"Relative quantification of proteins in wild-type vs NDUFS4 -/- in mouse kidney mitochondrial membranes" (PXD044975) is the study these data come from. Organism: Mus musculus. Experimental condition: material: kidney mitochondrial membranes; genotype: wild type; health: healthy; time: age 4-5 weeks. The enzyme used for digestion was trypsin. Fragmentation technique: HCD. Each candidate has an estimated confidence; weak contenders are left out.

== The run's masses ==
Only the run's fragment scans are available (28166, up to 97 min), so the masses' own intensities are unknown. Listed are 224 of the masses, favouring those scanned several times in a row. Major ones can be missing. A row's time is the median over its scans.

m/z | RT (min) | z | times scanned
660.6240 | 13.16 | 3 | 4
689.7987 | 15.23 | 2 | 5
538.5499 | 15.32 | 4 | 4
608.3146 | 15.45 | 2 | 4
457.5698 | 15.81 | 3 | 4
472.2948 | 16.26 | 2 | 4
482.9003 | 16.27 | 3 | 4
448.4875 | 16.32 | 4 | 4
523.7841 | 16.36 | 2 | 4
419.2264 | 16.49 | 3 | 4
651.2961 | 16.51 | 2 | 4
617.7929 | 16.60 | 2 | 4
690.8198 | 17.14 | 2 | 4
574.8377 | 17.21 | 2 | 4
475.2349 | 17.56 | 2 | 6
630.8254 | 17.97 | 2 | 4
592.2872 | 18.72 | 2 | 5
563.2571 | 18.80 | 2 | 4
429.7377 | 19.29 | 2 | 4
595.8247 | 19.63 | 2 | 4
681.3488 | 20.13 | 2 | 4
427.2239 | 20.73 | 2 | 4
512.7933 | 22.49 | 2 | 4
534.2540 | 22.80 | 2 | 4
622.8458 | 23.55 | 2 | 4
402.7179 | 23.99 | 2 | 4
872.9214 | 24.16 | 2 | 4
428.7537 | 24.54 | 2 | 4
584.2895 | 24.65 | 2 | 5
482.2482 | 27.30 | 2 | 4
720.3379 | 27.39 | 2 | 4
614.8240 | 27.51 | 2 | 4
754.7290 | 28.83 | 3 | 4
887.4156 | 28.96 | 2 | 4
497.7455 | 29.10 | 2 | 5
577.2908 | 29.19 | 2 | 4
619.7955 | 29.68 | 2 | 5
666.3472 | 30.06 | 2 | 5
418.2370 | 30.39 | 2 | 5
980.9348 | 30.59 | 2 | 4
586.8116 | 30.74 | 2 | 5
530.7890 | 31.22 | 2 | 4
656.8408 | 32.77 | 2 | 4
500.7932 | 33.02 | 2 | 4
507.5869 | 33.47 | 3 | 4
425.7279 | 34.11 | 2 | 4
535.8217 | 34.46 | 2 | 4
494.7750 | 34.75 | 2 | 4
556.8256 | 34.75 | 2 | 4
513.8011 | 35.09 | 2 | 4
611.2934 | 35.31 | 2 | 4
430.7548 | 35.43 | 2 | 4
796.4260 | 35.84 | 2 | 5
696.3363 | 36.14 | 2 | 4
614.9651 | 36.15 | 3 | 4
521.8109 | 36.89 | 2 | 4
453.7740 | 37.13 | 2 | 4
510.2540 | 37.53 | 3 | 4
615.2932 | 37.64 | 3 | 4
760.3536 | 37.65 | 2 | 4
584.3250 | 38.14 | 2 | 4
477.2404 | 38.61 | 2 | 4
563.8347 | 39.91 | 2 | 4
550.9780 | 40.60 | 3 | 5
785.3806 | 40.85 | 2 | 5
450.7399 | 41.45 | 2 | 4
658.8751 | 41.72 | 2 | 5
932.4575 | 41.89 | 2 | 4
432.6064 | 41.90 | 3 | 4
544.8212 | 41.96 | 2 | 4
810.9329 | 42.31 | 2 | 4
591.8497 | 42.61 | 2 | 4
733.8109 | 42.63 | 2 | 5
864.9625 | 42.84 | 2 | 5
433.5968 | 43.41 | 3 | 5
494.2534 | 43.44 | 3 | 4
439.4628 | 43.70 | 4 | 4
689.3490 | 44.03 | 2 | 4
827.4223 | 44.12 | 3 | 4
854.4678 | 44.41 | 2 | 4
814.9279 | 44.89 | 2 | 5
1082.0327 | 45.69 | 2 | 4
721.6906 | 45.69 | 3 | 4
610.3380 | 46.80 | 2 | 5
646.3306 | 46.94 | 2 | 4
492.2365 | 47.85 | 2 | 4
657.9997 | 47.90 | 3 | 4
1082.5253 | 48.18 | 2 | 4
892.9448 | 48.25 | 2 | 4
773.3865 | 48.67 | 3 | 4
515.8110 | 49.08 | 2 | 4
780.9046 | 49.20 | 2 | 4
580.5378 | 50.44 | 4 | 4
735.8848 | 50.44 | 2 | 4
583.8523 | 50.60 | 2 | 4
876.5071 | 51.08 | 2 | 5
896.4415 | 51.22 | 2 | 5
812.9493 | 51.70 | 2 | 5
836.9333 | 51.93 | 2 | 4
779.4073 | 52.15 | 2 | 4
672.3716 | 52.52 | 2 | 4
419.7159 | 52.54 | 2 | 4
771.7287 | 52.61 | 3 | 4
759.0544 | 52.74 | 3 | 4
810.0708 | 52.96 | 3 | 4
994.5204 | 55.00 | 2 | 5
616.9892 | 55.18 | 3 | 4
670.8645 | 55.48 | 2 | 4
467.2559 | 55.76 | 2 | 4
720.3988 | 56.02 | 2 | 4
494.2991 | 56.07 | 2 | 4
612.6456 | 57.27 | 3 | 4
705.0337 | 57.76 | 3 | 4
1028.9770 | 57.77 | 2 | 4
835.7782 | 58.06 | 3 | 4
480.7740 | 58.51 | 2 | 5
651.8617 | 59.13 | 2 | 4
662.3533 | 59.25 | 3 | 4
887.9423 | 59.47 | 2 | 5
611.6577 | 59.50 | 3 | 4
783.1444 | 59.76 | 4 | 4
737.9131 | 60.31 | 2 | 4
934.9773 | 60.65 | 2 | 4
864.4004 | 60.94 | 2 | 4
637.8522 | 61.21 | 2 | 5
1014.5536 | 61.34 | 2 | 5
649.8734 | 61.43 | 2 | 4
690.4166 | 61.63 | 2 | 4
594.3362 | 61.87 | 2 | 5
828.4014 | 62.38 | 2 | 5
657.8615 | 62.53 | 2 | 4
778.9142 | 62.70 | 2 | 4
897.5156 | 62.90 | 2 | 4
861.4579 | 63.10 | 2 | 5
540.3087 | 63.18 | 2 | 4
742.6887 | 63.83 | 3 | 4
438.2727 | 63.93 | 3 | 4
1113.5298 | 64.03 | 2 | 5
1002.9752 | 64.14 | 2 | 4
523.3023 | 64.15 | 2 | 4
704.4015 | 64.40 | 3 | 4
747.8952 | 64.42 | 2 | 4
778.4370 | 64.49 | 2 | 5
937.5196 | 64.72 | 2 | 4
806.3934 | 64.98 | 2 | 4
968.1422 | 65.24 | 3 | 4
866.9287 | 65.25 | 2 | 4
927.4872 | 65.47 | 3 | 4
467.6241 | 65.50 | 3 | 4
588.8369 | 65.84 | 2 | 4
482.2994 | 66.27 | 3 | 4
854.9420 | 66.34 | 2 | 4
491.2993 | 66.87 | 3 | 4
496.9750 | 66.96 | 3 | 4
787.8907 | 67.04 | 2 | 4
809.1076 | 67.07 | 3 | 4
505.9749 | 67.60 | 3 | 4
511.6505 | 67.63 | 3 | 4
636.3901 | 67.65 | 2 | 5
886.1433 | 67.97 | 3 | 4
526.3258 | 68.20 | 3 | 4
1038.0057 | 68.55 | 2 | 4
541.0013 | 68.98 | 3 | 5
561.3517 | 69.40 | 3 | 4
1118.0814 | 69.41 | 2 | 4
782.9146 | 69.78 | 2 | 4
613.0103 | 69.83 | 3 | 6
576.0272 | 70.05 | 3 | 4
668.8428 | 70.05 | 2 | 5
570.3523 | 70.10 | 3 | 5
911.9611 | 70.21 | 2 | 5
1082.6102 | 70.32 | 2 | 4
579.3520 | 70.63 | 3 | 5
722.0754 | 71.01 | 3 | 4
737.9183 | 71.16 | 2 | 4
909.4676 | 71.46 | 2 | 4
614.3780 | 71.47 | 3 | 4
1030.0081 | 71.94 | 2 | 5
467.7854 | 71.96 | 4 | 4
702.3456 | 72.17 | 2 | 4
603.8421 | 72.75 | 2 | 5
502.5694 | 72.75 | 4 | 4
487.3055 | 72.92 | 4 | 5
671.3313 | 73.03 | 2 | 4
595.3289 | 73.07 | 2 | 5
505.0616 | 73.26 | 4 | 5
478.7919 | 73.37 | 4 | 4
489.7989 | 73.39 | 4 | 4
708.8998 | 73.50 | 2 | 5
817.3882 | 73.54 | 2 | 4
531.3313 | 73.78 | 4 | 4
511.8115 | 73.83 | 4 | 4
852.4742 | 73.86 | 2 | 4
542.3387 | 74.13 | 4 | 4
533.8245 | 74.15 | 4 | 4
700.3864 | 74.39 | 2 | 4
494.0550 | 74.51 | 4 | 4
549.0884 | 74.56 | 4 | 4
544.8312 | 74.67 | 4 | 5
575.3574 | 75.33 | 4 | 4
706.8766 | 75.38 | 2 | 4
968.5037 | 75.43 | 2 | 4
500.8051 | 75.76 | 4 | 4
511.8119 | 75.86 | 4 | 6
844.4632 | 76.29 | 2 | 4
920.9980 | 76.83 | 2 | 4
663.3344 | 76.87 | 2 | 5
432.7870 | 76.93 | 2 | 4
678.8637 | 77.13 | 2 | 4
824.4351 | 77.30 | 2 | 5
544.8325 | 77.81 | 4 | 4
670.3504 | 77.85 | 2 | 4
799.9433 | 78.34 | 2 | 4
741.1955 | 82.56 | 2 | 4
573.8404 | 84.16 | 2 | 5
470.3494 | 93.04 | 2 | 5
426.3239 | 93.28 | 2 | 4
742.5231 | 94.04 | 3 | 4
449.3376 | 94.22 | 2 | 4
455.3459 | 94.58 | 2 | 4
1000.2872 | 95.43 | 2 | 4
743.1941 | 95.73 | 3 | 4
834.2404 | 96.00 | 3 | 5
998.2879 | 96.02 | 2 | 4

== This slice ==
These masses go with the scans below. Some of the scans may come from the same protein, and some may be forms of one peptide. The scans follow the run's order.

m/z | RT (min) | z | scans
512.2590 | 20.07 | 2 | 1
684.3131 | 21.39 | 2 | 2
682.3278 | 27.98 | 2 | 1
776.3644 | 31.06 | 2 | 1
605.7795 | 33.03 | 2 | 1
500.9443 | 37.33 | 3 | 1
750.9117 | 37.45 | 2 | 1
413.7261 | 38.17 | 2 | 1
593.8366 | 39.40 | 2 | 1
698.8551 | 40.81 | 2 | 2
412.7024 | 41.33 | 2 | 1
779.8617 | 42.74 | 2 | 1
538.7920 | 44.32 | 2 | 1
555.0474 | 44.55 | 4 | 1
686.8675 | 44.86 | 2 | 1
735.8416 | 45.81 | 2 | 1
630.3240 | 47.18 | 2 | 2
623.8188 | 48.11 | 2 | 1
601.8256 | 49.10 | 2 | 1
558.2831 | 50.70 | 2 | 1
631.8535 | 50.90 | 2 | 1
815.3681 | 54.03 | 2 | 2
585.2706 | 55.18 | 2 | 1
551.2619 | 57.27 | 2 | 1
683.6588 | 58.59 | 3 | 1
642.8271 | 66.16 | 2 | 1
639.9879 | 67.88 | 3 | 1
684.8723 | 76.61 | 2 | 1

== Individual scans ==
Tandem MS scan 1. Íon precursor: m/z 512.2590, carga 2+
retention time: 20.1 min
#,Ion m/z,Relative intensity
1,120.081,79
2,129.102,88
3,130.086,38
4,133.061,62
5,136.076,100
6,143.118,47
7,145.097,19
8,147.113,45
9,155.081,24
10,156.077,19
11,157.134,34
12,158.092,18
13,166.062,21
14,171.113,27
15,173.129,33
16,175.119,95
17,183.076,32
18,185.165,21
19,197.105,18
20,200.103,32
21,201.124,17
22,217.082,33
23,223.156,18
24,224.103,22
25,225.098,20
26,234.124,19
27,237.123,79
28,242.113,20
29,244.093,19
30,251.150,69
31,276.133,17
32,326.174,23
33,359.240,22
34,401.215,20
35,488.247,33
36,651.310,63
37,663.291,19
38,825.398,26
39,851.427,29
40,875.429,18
Proposed peptides:
#1 ATSLYSPER	very strong, 99%
Fragment matches: 136.08 -> immonium Y; 145.10 -> a2; 155.08 -> b2-H2O; 158.09 -> y1-NH3; 175.12 -> y1; 242.11 -> b3-H2O; 401.22 -> y3; 488.25 -> y4; 651.31 -> y5; 851.43 -> y7

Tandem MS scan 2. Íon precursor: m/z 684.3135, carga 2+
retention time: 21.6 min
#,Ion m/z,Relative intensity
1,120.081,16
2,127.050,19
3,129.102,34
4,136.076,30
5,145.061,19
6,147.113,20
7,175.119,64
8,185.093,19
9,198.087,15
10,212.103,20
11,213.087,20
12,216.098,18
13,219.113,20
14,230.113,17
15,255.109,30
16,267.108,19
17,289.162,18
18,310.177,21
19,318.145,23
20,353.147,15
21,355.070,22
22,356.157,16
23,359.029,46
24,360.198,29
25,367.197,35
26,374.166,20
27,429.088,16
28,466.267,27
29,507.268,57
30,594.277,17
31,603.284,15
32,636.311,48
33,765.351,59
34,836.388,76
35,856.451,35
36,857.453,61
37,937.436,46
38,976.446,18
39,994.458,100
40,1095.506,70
Proposed peptides:
#1 GSQTGTAEEFANR	very strong, 99%
Fragment matches: 120.08 -> immonium F; 127.05 -> b2-H2O; 145.06 -> b2; 175.12 -> y1; 198.09 -> int. SQ-H2O; 212.10 -> int. QT-H2O; 216.10 -> int. SQ; 219.11 -> int. FA; 230.11 -> int. QT; 255.11 -> b3-H2O; 289.16 -> y2; 356.16 -> b4-H2O; 360.20 -> y3; 374.17 -> b4; 507.27 -> y4; 636.31 -> y5; 765.35 -> y6; 836.39 -> y7; 937.44 -> y8; 976.45 -> y9-H2O; 994.46 -> y9; 1095.51 -> y10

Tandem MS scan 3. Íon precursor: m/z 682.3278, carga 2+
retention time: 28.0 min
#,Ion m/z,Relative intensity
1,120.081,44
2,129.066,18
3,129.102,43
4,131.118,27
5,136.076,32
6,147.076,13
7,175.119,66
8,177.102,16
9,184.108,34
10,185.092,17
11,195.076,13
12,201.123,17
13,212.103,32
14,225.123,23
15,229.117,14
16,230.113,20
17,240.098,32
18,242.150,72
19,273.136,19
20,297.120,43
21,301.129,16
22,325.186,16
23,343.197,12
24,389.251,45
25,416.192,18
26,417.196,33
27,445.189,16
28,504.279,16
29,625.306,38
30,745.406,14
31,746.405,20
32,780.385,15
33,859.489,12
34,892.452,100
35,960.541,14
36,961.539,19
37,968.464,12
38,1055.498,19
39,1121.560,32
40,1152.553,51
Proposed peptides:
#1 NPPSSTYEEALR	very strong, 99%
Fragment matches: 136.08 -> immonium Y; 175.12 -> y1; 184.11 -> a2; 195.08 -> b2-NH3; 212.10 -> b2; 625.31 -> y11++; 780.39 -> y6; 968.46 -> y8; 1055.50 -> y9; 1152.55 -> y10

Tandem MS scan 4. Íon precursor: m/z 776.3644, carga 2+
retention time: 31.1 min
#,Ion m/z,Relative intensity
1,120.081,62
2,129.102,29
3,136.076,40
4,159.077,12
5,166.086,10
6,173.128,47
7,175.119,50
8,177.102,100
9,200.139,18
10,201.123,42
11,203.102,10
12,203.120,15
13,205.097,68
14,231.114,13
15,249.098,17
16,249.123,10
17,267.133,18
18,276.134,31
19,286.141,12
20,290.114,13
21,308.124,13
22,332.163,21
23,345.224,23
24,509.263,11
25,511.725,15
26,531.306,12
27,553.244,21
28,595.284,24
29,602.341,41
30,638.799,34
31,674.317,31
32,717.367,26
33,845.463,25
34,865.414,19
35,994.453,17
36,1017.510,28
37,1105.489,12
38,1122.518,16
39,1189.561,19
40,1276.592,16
Proposed peptides:
#1 GFASGDGDKDAWAVR	very strong, 99%
Fragment matches: 120.08 -> immonium F; 159.08 -> int. AS; 175.12 -> y1; 177.10 -> a2; 205.10 -> b2; 276.13 -> b3; 345.22 -> y3; 509.26 -> y9++; 531.31 -> y4; 595.28 -> y11++; 602.34 -> y5; 638.80 -> y12++; 674.32 -> y13++; 717.37 -> y6; 845.46 -> y7; 1017.51 -> y9; 1189.56 -> y11; 1276.59 -> y12

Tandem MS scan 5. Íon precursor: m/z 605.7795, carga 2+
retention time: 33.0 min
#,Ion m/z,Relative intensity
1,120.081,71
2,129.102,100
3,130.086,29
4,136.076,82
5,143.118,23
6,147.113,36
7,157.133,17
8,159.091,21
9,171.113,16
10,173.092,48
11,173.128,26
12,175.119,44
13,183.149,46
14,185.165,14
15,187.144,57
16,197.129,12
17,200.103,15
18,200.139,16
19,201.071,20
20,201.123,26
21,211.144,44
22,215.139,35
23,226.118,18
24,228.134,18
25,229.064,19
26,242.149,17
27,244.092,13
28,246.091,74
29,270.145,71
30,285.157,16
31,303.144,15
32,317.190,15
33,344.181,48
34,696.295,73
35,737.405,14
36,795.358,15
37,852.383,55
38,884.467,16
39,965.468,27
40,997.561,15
Proposed peptides:
#1 MNLGVGAYRDD	strong, 90%
Fragment matches: 136.08 -> immonium Y; 228.13 -> int. VGA; 229.06 -> b2-NH3; 246.09 -> b2; 285.16 -> int. NLG; 696.30 -> y6; 795.36 -> y7; 852.38 -> y8; 965.47 -> y9

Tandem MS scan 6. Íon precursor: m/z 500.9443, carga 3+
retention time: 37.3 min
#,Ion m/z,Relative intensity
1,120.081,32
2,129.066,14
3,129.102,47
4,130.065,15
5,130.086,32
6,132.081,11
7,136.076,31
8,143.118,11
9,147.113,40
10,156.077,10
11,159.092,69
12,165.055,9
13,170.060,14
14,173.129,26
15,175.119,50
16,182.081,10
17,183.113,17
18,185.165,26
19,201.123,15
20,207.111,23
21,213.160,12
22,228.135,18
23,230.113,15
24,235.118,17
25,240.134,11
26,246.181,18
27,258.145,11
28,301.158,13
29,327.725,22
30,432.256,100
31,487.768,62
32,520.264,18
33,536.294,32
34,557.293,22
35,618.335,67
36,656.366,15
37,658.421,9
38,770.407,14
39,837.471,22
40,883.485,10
Proposed peptides:
#1 KEVAEVNLWGTVR	very strong, 99%
Fragment matches: 159.09 -> immonium W; 175.12 -> y1; 240.13 -> b2-H2O; 258.15 -> b2; 301.16 -> y5-NH3++; 432.26 -> y4; 557.29 -> b5; 618.34 -> y5; 656.37 -> b6; 770.41 -> b7; 883.49 -> b8

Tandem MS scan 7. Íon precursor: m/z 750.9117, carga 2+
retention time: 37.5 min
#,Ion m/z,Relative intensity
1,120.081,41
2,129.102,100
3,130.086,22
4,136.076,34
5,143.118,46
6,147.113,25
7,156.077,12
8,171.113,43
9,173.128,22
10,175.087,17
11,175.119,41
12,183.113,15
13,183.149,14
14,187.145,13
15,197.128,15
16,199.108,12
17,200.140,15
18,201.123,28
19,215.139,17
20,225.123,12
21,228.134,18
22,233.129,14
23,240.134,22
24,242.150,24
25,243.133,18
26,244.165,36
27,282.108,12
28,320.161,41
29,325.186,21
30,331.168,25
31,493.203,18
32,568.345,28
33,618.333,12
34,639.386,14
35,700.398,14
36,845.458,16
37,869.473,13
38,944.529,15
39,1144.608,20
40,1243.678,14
Proposed peptides:
#1 KEVAEVNLWGTVR	strong, 90%
Fragment matches: 175.12 -> y1; 240.13 -> b2-H2O; 618.33 -> y5; 845.46 -> y7; 944.53 -> y8; 1144.61 -> y10; 1243.68 -> y11

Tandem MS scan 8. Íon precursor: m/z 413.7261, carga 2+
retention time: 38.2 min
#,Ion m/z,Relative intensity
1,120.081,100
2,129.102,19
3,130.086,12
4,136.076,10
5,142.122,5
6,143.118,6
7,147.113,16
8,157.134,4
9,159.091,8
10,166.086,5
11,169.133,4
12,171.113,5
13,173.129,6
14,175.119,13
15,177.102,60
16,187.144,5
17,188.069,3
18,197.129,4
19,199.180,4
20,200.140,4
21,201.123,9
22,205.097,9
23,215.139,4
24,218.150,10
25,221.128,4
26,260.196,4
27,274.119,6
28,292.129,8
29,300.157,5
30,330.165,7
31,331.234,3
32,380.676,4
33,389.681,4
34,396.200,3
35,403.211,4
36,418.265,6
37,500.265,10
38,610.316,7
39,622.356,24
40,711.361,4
Proposed peptides:
#1 GFGFSLAK	very strong, 99%
Fragment matches: 120.08 -> immonium F; 129.10 -> y1-H2O; 130.09 -> y1-NH3; 147.11 -> y1; 177.10 -> a2; 200.14 -> y2-H2O; 201.12 -> y2-NH3; 205.10 -> b2; 218.15 -> y2; 274.12 -> int. GFS-H2O; 292.13 -> int. GFS; 331.23 -> y3; 418.27 -> y4; 622.36 -> y6

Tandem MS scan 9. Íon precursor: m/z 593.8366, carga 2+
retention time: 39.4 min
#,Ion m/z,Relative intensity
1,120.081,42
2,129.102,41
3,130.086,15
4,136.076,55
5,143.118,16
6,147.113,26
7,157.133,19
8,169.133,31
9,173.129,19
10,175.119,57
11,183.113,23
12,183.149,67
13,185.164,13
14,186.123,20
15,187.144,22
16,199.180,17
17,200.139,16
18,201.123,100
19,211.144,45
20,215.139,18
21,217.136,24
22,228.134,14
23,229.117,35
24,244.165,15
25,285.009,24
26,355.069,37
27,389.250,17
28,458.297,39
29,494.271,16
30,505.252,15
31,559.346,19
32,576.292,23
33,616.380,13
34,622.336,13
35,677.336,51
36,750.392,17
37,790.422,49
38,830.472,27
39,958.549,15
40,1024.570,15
Proposed peptides:
#1 VSPLLTAAGMAR	strong, 85%
Fragment matches: 175.12 -> y1; 505.25 -> y5; 576.29 -> y6; 677.34 -> y7; 790.42 -> y8

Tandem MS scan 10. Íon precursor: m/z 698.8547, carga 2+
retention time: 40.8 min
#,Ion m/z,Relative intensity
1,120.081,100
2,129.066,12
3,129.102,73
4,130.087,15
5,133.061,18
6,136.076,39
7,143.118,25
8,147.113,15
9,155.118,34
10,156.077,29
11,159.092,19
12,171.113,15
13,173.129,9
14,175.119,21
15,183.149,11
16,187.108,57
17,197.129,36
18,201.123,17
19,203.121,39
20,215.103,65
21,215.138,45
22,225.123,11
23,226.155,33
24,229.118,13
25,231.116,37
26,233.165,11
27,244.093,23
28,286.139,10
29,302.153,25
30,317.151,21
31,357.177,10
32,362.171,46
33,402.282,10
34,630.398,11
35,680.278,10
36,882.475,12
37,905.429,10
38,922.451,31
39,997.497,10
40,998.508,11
Proposed peptides:
#1 DVFLPKPSWGNH	weak, 50%
Fragment matches: 120.08 -> immonium F; 156.08 -> y1; 159.09 -> immonium W; 187.11 -> a2; 215.10 -> b2; 362.17 -> b3; 680.28 -> y6-NH3; 905.43 -> y8-NH3; 922.45 -> y8

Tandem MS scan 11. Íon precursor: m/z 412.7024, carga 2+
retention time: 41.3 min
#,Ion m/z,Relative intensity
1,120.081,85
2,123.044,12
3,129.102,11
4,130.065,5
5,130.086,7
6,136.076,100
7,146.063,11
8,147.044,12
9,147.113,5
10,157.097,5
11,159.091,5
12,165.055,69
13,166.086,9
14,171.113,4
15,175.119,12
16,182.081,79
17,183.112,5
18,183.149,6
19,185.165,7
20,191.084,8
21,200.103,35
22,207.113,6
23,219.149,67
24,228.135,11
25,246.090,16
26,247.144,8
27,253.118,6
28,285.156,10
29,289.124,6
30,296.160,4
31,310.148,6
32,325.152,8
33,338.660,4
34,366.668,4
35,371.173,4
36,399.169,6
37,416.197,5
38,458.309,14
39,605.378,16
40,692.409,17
Proposed peptides:
#1 MNLGVGAY	strong, 95%
Fragment matches: 136.08 -> immonium Y; 182.08 -> y1; 228.14 -> int. VGA; 246.09 -> b2; 253.12 -> y2; 285.16 -> int. NLG; 399.17 -> b4-NH3; 416.20 -> b4

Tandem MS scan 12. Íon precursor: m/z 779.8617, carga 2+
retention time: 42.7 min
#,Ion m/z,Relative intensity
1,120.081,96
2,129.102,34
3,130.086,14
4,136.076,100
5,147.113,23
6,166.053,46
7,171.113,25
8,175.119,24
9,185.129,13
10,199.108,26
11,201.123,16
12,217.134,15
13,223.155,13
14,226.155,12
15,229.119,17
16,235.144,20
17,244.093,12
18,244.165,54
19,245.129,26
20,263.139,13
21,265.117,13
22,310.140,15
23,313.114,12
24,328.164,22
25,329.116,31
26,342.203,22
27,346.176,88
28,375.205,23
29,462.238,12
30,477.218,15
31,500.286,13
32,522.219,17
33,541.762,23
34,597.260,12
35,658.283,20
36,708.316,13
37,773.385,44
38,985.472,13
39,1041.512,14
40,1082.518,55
Proposed peptides:
#1 TPFMPPDPDVSPMK	strong, 90%
Fragment matches: 120.08 -> immonium F; 129.10 -> y1-H2O; 130.09 -> y1-NH3; 147.11 -> y1; 171.11 -> a2; 199.11 -> b2; 217.13 -> int. PF-CO; 245.13 -> int. PF; 310.14 -> int. PPD; 328.16 -> b3-H2O; 346.18 -> b3; 375.21 -> y3; 462.24 -> y4; 477.22 -> b4; 522.22 -> int. PPDPD; 541.76 -> y10++; 773.39 -> y7; 985.47 -> y9; 1082.52 -> y10

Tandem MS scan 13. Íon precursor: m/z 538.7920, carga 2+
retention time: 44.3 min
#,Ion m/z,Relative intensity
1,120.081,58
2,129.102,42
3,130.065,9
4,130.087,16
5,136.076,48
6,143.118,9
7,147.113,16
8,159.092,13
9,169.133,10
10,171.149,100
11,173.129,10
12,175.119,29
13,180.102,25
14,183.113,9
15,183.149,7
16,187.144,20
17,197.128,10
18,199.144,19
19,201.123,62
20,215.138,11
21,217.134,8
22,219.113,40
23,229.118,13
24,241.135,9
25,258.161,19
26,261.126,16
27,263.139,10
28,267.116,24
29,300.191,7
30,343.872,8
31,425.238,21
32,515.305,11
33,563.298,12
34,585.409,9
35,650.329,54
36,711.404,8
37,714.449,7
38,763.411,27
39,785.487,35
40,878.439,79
Proposed peptides:
#1 VVN(deam)ISSMLGR	very strong, 99%
Fragment matches: 171.15 -> a2; 175.12 -> y1; 199.14 -> b2; 563.30 -> y5; 650.33 -> y6; 763.41 -> y7; 878.44 -> y8

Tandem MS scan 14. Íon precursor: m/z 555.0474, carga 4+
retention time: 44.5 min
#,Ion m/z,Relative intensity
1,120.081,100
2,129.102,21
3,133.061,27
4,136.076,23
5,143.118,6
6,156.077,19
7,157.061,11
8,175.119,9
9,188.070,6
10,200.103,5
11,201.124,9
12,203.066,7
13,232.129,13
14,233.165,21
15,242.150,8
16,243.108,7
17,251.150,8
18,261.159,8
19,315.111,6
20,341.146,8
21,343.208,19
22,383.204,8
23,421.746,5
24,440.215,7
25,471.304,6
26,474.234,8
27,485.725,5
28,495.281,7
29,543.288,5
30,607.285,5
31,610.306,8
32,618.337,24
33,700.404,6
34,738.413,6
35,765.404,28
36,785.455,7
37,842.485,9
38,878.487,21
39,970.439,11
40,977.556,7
Proposed peptides:
#1 AKPNEVVFLDDFGSNLKPAR	strong, 90%
Fragment matches: 120.08 -> immonium F; 175.12 -> y1; 341.15 -> int. PNE; 343.21 -> y3; 421.75 -> y8++; 440.22 -> int. PNEV; 471.30 -> y4; 495.28 -> y9++; 610.31 -> y11++; 738.41 -> b7; 785.46 -> y7; 842.49 -> y8

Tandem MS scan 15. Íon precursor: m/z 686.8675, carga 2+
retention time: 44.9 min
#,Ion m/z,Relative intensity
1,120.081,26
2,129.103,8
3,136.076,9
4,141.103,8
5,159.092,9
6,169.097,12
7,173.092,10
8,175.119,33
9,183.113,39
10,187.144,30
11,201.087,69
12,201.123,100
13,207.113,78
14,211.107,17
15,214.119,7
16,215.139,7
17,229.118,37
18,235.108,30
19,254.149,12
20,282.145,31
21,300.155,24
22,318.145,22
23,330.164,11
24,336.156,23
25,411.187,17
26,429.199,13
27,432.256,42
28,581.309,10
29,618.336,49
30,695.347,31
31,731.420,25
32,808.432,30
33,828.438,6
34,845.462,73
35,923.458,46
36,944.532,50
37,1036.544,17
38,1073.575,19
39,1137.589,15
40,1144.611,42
Compared with scan 7, the neutral mass is about 128.09 Da lighter. The peaks in common include that scan's y1, y5, y7, y8 and y10.
Proposed peptides:
#1 EVAEVNLWGTVR	very strong, 99%
Fragment matches: 159.09 -> immonium W; 173.09 -> int. AE-CO; 175.12 -> y1; 201.09 -> int. AE; 201.12 -> a2; 211.11 -> b2-H2O; 214.12 -> int. VN; 229.12 -> b2; 282.15 -> b3-H2O; 300.16 -> b3; 411.19 -> b4-H2O; 429.20 -> b4; 432.26 -> y4; 618.34 -> y5; 731.42 -> y6; 828.44 -> y7-NH3; 845.46 -> y7; 923.46 -> b8-H2O; 944.53 -> y8; 1073.58 -> y9; 1144.61 -> y10

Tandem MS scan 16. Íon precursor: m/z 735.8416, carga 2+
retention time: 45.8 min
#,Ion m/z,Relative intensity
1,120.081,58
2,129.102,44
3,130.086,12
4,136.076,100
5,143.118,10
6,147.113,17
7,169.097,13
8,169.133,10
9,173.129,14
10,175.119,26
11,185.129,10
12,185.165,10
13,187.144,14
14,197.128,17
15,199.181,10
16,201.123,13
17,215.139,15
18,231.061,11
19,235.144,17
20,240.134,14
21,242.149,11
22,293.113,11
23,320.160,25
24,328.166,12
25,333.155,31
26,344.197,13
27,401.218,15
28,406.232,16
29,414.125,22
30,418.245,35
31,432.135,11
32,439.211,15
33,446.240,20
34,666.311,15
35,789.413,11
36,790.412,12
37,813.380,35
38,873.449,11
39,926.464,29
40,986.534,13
Proposed peptides:
#1 DDNSLLFMETSAK	very strong, 99%
Fragment matches: 120.08 -> immonium F; 129.10 -> y1-H2O; 130.09 -> y1-NH3; 147.11 -> y1; 201.12 -> y2-NH3; 231.06 -> b2; 406.23 -> y4; 414.13 -> b4-H2O; 432.14 -> b4; 666.31 -> y6; 813.38 -> y7; 926.46 -> y8

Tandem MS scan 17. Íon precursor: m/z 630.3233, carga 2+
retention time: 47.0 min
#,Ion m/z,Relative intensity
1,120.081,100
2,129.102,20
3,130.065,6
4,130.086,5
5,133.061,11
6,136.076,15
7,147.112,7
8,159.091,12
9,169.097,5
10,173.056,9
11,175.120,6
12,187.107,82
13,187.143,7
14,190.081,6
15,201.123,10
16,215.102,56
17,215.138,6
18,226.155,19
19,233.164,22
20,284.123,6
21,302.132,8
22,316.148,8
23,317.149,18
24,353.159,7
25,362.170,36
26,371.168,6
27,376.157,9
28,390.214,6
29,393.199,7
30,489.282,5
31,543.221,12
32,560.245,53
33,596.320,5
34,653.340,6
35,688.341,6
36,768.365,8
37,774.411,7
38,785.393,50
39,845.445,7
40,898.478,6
Proposed peptides:
#1 DVFLPKPSWGN	very strong, 99%
Fragment matches: 120.08 -> immonium F; 133.06 -> y1; 159.09 -> immonium W; 173.06 -> y2-NH3; 187.11 -> a2; 190.08 -> y2; 215.10 -> b2; 226.16 -> int. PK; 353.16 -> int. PSW-H2O; 362.17 -> b3; 371.17 -> int. PSW; 376.16 -> y3; 393.20 -> y7++; 543.22 -> y5-NH3; 560.25 -> y5; 596.32 -> int. PKPSW; 653.34 -> int. PKPSWG; 688.34 -> y6; 768.37 -> y7-NH3; 785.39 -> y7; 898.48 -> y8

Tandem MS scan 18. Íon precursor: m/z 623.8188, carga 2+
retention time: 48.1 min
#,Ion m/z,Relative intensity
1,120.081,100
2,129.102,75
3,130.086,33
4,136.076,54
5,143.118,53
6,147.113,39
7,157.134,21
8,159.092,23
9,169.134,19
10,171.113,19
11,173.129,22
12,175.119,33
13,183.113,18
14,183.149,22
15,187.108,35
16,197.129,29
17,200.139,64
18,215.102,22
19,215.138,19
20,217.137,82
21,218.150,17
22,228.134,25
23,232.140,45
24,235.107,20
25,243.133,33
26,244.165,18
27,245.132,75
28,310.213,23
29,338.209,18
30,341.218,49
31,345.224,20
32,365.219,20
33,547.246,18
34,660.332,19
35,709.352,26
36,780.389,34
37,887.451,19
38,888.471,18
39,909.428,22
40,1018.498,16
Proposed peptides:
#1 (pyro)-QLIEATNEFAK	very strong, 99%
Fragment matches: 120.08 -> immonium F; 129.10 -> y1-H2O; 130.09 -> y1-NH3; 147.11 -> y1; 197.13 -> a2; 200.14 -> y2-H2O; 218.15 -> y2; 310.21 -> a3; 338.21 -> b3; 365.22 -> y3; 709.35 -> y6; 780.39 -> y7; 909.43 -> y8

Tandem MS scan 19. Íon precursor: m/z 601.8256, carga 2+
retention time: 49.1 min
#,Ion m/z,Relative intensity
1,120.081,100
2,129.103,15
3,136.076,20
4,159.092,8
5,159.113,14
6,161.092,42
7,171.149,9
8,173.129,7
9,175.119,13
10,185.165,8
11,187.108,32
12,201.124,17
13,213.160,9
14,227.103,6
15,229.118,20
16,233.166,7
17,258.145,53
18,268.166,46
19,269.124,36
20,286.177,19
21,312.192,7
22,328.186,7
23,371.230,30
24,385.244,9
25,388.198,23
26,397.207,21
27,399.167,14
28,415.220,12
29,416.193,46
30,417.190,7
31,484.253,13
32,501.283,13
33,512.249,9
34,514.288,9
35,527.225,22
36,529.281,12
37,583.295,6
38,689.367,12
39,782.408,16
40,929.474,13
Proposed peptides:
#1 VSVVEPGNFIAA	very strong, 99%
Fragment matches: 120.08 -> immonium F; 159.11 -> a2; 161.09 -> y2; 187.11 -> b2; 268.17 -> b3-H2O; 269.12 -> int. PGN; 286.18 -> b3; 328.19 -> int. VVE; 385.24 -> b4; 415.22 -> int. SVVE; 416.19 -> int. PGNF; 514.29 -> b5; 529.28 -> int. PGNFI; 689.37 -> y7; 782.41 -> b8; 929.47 -> b9

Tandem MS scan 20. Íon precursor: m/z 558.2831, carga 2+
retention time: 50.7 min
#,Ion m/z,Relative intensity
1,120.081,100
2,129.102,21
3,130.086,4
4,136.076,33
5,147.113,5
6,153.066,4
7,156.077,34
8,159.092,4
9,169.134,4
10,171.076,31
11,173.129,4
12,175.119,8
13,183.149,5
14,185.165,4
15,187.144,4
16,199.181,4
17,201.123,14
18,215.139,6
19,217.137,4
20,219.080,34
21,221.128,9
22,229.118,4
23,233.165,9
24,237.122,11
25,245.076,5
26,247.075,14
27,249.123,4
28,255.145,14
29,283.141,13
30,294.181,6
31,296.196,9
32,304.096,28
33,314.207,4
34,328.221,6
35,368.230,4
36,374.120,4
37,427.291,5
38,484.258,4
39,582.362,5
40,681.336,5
Proposed peptides:
#1 DMGMVTILVH	very strong, 99%
Fragment matches: 156.08 -> y1; 219.08 -> a2; 247.08 -> b2; 255.15 -> y2; 296.20 -> int. VTI-H2O; 304.10 -> b3; 314.21 -> int. VTI; 328.22 -> int. TIL; 368.23 -> y3; 427.29 -> int. VTIL; 582.36 -> y5

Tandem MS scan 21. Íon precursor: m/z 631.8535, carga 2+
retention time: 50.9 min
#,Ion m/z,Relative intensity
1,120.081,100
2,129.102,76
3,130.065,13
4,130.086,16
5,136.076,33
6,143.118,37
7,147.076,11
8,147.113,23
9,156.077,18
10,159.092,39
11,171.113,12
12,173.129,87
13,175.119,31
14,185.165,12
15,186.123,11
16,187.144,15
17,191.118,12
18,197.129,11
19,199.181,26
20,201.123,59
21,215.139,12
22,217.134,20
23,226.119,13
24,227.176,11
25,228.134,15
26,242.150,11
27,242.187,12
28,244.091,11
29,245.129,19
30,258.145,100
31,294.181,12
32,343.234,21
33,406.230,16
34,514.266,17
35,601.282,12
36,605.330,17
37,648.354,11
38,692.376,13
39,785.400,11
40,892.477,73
Proposed peptides:
#1 SLGIPFLETSAK	very strong, 99%
Fragment matches: 120.08 -> immonium F; 129.10 -> y1-H2O; 130.09 -> y1-NH3; 143.12 -> int. LG-CO; 147.11 -> y1; 171.11 -> int. LG; 173.13 -> a2; 201.12 -> b2; 217.13 -> int. PF-CO; 245.13 -> int. PF; 258.15 -> b3; 406.23 -> y4; 648.35 -> y6; 892.48 -> y8

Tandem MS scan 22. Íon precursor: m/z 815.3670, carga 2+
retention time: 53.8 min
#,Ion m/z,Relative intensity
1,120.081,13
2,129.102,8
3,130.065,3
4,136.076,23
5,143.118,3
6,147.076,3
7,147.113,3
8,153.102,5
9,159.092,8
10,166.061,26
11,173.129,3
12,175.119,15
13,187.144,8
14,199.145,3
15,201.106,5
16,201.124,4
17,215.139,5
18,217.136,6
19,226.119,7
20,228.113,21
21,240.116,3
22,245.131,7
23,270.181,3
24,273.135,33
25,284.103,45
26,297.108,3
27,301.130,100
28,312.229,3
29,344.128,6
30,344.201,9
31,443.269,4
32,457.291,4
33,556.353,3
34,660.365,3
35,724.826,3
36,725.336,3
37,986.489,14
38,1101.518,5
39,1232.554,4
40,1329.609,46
Proposed peptides:
#1 YHPMDYYWWLR	very strong, 99%
Fragment matches: 136.08 -> immonium Y; 159.09 -> immonium W; 175.12 -> y1; 273.14 -> a2; 301.13 -> b2; 344.13 -> int. PMD; 660.37 -> y4; 724.83 -> y10-H2O++; 986.49 -> y6; 1101.52 -> y7; 1232.55 -> y8; 1329.61 -> y9

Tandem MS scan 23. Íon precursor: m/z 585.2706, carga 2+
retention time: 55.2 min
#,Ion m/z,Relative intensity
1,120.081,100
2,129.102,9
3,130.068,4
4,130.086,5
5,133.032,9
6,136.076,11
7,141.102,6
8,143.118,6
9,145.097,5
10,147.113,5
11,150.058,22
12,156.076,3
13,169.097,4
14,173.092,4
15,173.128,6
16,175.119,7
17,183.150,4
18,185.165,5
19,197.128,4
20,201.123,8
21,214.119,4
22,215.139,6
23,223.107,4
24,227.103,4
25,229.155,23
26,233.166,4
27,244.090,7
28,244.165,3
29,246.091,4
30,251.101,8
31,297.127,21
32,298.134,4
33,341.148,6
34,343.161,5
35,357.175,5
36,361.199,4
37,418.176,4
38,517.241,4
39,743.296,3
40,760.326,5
Proposed peptides:
#1 TAMNVNEIFM	very strong, 99%
Fragment matches: 120.08 -> immonium F; 145.10 -> a2; 150.06 -> y1; 173.09 -> b2; 214.12 -> int. NV; 246.09 -> int. MN; 297.13 -> y2; 343.16 -> int. VNE; 357.18 -> int. NEI; 418.18 -> b4; 517.24 -> b5; 743.30 -> b7-NH3; 760.33 -> b7

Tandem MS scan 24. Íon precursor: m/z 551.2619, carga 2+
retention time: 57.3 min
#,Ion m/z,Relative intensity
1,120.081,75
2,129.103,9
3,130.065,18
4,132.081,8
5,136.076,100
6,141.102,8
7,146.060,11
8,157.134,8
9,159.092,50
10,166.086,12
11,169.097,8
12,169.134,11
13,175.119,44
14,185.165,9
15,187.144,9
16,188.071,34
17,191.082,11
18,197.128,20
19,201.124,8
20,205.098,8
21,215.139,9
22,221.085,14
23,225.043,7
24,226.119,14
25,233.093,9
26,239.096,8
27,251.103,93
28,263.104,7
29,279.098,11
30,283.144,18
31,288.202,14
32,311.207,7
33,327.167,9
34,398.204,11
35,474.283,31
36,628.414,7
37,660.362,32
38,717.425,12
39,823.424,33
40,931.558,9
Proposed peptides:
#1 DYYWWLR	very strong, 99%
Fragment matches: 136.08 -> immonium Y; 159.09 -> immonium W; 175.12 -> y1; 251.10 -> a2; 279.10 -> b2; 288.20 -> y2; 474.28 -> y3; 660.36 -> y4; 823.42 -> y5

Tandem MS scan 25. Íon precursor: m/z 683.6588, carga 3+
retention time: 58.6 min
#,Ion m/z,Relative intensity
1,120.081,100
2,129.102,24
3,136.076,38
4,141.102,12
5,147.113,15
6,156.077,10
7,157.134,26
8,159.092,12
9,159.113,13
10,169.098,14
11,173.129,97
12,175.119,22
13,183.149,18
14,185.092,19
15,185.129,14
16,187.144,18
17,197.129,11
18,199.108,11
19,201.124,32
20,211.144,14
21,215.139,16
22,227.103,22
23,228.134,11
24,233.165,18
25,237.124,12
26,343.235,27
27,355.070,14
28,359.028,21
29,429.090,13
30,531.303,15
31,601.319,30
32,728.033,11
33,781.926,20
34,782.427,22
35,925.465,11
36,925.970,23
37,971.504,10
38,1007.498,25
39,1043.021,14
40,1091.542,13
Proposed peptides:
#1 DPEEYDLADLSSLPEIDK	weak, 60%
Fragment matches: 129.10 -> y1-H2O; 136.08 -> immonium Y; 147.11 -> y1; 185.09 -> a2; 601.32 -> y5

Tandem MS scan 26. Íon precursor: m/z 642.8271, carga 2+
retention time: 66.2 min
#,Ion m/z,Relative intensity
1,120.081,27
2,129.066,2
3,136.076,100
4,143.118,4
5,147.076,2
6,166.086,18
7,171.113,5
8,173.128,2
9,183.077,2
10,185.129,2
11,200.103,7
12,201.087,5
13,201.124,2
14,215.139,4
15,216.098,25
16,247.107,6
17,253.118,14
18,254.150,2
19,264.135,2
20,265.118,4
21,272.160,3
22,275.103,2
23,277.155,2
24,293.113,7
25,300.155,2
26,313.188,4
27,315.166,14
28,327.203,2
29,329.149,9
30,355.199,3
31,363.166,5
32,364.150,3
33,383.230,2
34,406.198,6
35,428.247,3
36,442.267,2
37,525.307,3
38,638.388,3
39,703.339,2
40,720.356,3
Proposed peptides:
#1 TNVLYELAQYA	very strong, 99%
Fragment matches: 136.08 -> immonium Y; 185.13 -> int. LA; 200.10 -> int. AQ; 216.10 -> b2; 253.12 -> y2; 265.12 -> int. YE-CO; 275.10 -> int. YE-H2O; 277.16 -> int. LY; 293.11 -> int. YE; 313.19 -> int. LAQ; 315.17 -> b3; 327.20 -> int. NVL; 363.17 -> y3-H2O; 364.15 -> y3-NH3; 406.20 -> int. LYE; 428.25 -> b4; 720.36 -> b6

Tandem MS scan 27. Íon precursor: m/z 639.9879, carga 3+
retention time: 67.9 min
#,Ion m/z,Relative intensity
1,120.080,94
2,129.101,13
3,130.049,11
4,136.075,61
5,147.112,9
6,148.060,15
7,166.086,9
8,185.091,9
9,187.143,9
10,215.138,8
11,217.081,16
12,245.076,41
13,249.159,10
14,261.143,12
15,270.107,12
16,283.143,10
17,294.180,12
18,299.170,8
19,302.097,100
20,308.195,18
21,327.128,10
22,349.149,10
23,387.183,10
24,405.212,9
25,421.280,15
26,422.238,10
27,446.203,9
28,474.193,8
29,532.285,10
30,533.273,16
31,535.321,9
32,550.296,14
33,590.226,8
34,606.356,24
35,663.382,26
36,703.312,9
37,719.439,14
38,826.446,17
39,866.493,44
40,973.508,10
Proposed peptides:
#1 ITTEEEIEFYIQQFK	very strong, 99%
Fragment matches: 120.08 -> immonium F; 129.10 -> y1-H2O; 136.08 -> immonium Y; 147.11 -> y1; 187.14 -> a2; 215.14 -> b2; 294.18 -> y2; 405.21 -> y3-NH3; 422.24 -> y3; 532.29 -> y4-H2O; 533.27 -> y4-NH3; 550.30 -> y4; 663.38 -> y5; 703.31 -> b6; 826.45 -> y6; 973.51 -> y7

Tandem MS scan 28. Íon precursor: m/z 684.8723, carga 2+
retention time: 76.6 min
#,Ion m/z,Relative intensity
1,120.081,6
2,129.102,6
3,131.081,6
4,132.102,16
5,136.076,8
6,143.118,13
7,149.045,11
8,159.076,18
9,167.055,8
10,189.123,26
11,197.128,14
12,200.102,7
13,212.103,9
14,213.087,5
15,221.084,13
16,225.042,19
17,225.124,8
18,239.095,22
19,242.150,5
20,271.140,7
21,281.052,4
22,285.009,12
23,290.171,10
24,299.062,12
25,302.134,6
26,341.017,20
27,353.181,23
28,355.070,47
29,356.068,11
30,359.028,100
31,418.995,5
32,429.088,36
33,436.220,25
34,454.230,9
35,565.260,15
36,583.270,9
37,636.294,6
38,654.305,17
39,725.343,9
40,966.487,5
Proposed peptides:
#1 (pyro)-QIQTEAAQLLTGL	very strong, 99%
Fragment matches: 132.10 -> y1; 189.12 -> y2; 197.13 -> a2; 225.12 -> b2; 271.14 -> int. AAQ; 290.17 -> y3; 302.13 -> int. TEA; 353.18 -> b3; 436.22 -> b4-H2O; 454.23 -> b4; 565.26 -> b5-H2O; 583.27 -> b5; 636.29 -> b6-H2O; 654.31 -> b6; 725.34 -> b7; 966.49 -> b9

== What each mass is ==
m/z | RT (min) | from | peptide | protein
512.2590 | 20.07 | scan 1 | ATSLYSPER | Bdh1
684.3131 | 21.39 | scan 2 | GSQTGTAEEFANR | Por
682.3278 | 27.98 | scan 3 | NPPSSTYEEALR | Rmdn1
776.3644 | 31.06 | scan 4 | GFASGDGDKDAWAVR | Got2
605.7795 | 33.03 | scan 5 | MNLGVGAYRDD | Got2
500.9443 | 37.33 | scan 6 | KEVAEVNLWGTVR | Bdh1
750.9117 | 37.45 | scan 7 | KEVAEVNLWGTVR | Bdh1
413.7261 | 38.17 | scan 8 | GFGFSLAK | Bdh1
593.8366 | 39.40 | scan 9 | VSPLLTAAGMAR | Ckmt1
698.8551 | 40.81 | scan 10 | DVFLPKPSWGNH (uncertain) | Got2, if the peptide is right
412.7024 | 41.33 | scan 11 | MNLGVGAY | Got2
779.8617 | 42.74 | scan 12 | TPFMPPDPDVSPMK | Ephx2
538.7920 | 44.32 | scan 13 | VVN(deam)ISSMLGR | Bdh1
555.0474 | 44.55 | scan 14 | AKPNEVVFLDDFGSNLKPAR | Ephx2
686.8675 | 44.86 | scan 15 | EVAEVNLWGTVR | Bdh1
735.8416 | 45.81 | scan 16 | DDNSLLFMETSAK | Rab5c (or a close relative)
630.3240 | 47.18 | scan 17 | DVFLPKPSWGN | Got2
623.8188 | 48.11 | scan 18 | (pyro)-QLIEATNEFAK | Ccdc90b
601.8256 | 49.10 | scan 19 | VSVVEPGNFIAA | Bdh1
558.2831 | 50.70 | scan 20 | DMGMVTILVH | Ephx2
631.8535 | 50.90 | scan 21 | SLGIPFLETSAK | Rab1a
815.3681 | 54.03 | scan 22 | YHPMDYYWWLR | Bdh1
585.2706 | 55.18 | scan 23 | TAMNVNEIFM | Rab5c
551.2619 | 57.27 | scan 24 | DYYWWLR | Bdh1
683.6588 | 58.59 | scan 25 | DPEEYDLADLSSLPEIDK (uncertain) | Por, if the peptide is right
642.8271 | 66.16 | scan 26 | TNVLYELAQYA | Por
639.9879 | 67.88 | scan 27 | ITTEEEIEFYIQQFK | Ephx2
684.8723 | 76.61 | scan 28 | (pyro)-QIQTEAAQLLTGL | Rmdn1

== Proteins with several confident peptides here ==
- Scans 1, 6, 7, 8, 13, 15, 19, 22 and 24: 8 peptides of D-beta-hydroxybutyrate dehydrogenase, mitochondrial (Bdh1, Q80XN0). These scans cover residues 66-73, 162-174, 190-199, 233-252 and 315-325 of its 343 residues.
- Scans 2 and 26: 2 peptides of NADPH--cytochrome P450 reductase (Por, P37040). These scans cover residues 85-97 and 383-393 of its 678 residues. Scan 25 may belong here too.
- Scans 3 and 28: 2 peptides of Regulator of microtubule dynamics protein 1 (Rmdn1, Q9DCV4). These scans cover residues 230-241 and 293-305 of its 305 residues.
- Scans 4, 5, 11 and 17: 4 peptides of Aspartate aminotransferase, mitochondrial (Got2, P05202). These scans cover residues 60-70, 154-164 and 248-262 of its 430 residues. Scan 10 may belong here too.
- Scans 12, 14, 20 and 27: 4 peptides of Bifunctional epoxide hydrolase 2 (Ephx2, P34914). These scans cover residues 175-204, 358-371 and 440-454 of its 554 residues.
- Scans 16 and 23: 2 peptides of Ras-related protein Rab-5C (Rab5c, P35278). These scans cover residues 154-176 of its 216 residues. 1 of the peptides could also come from a close relative.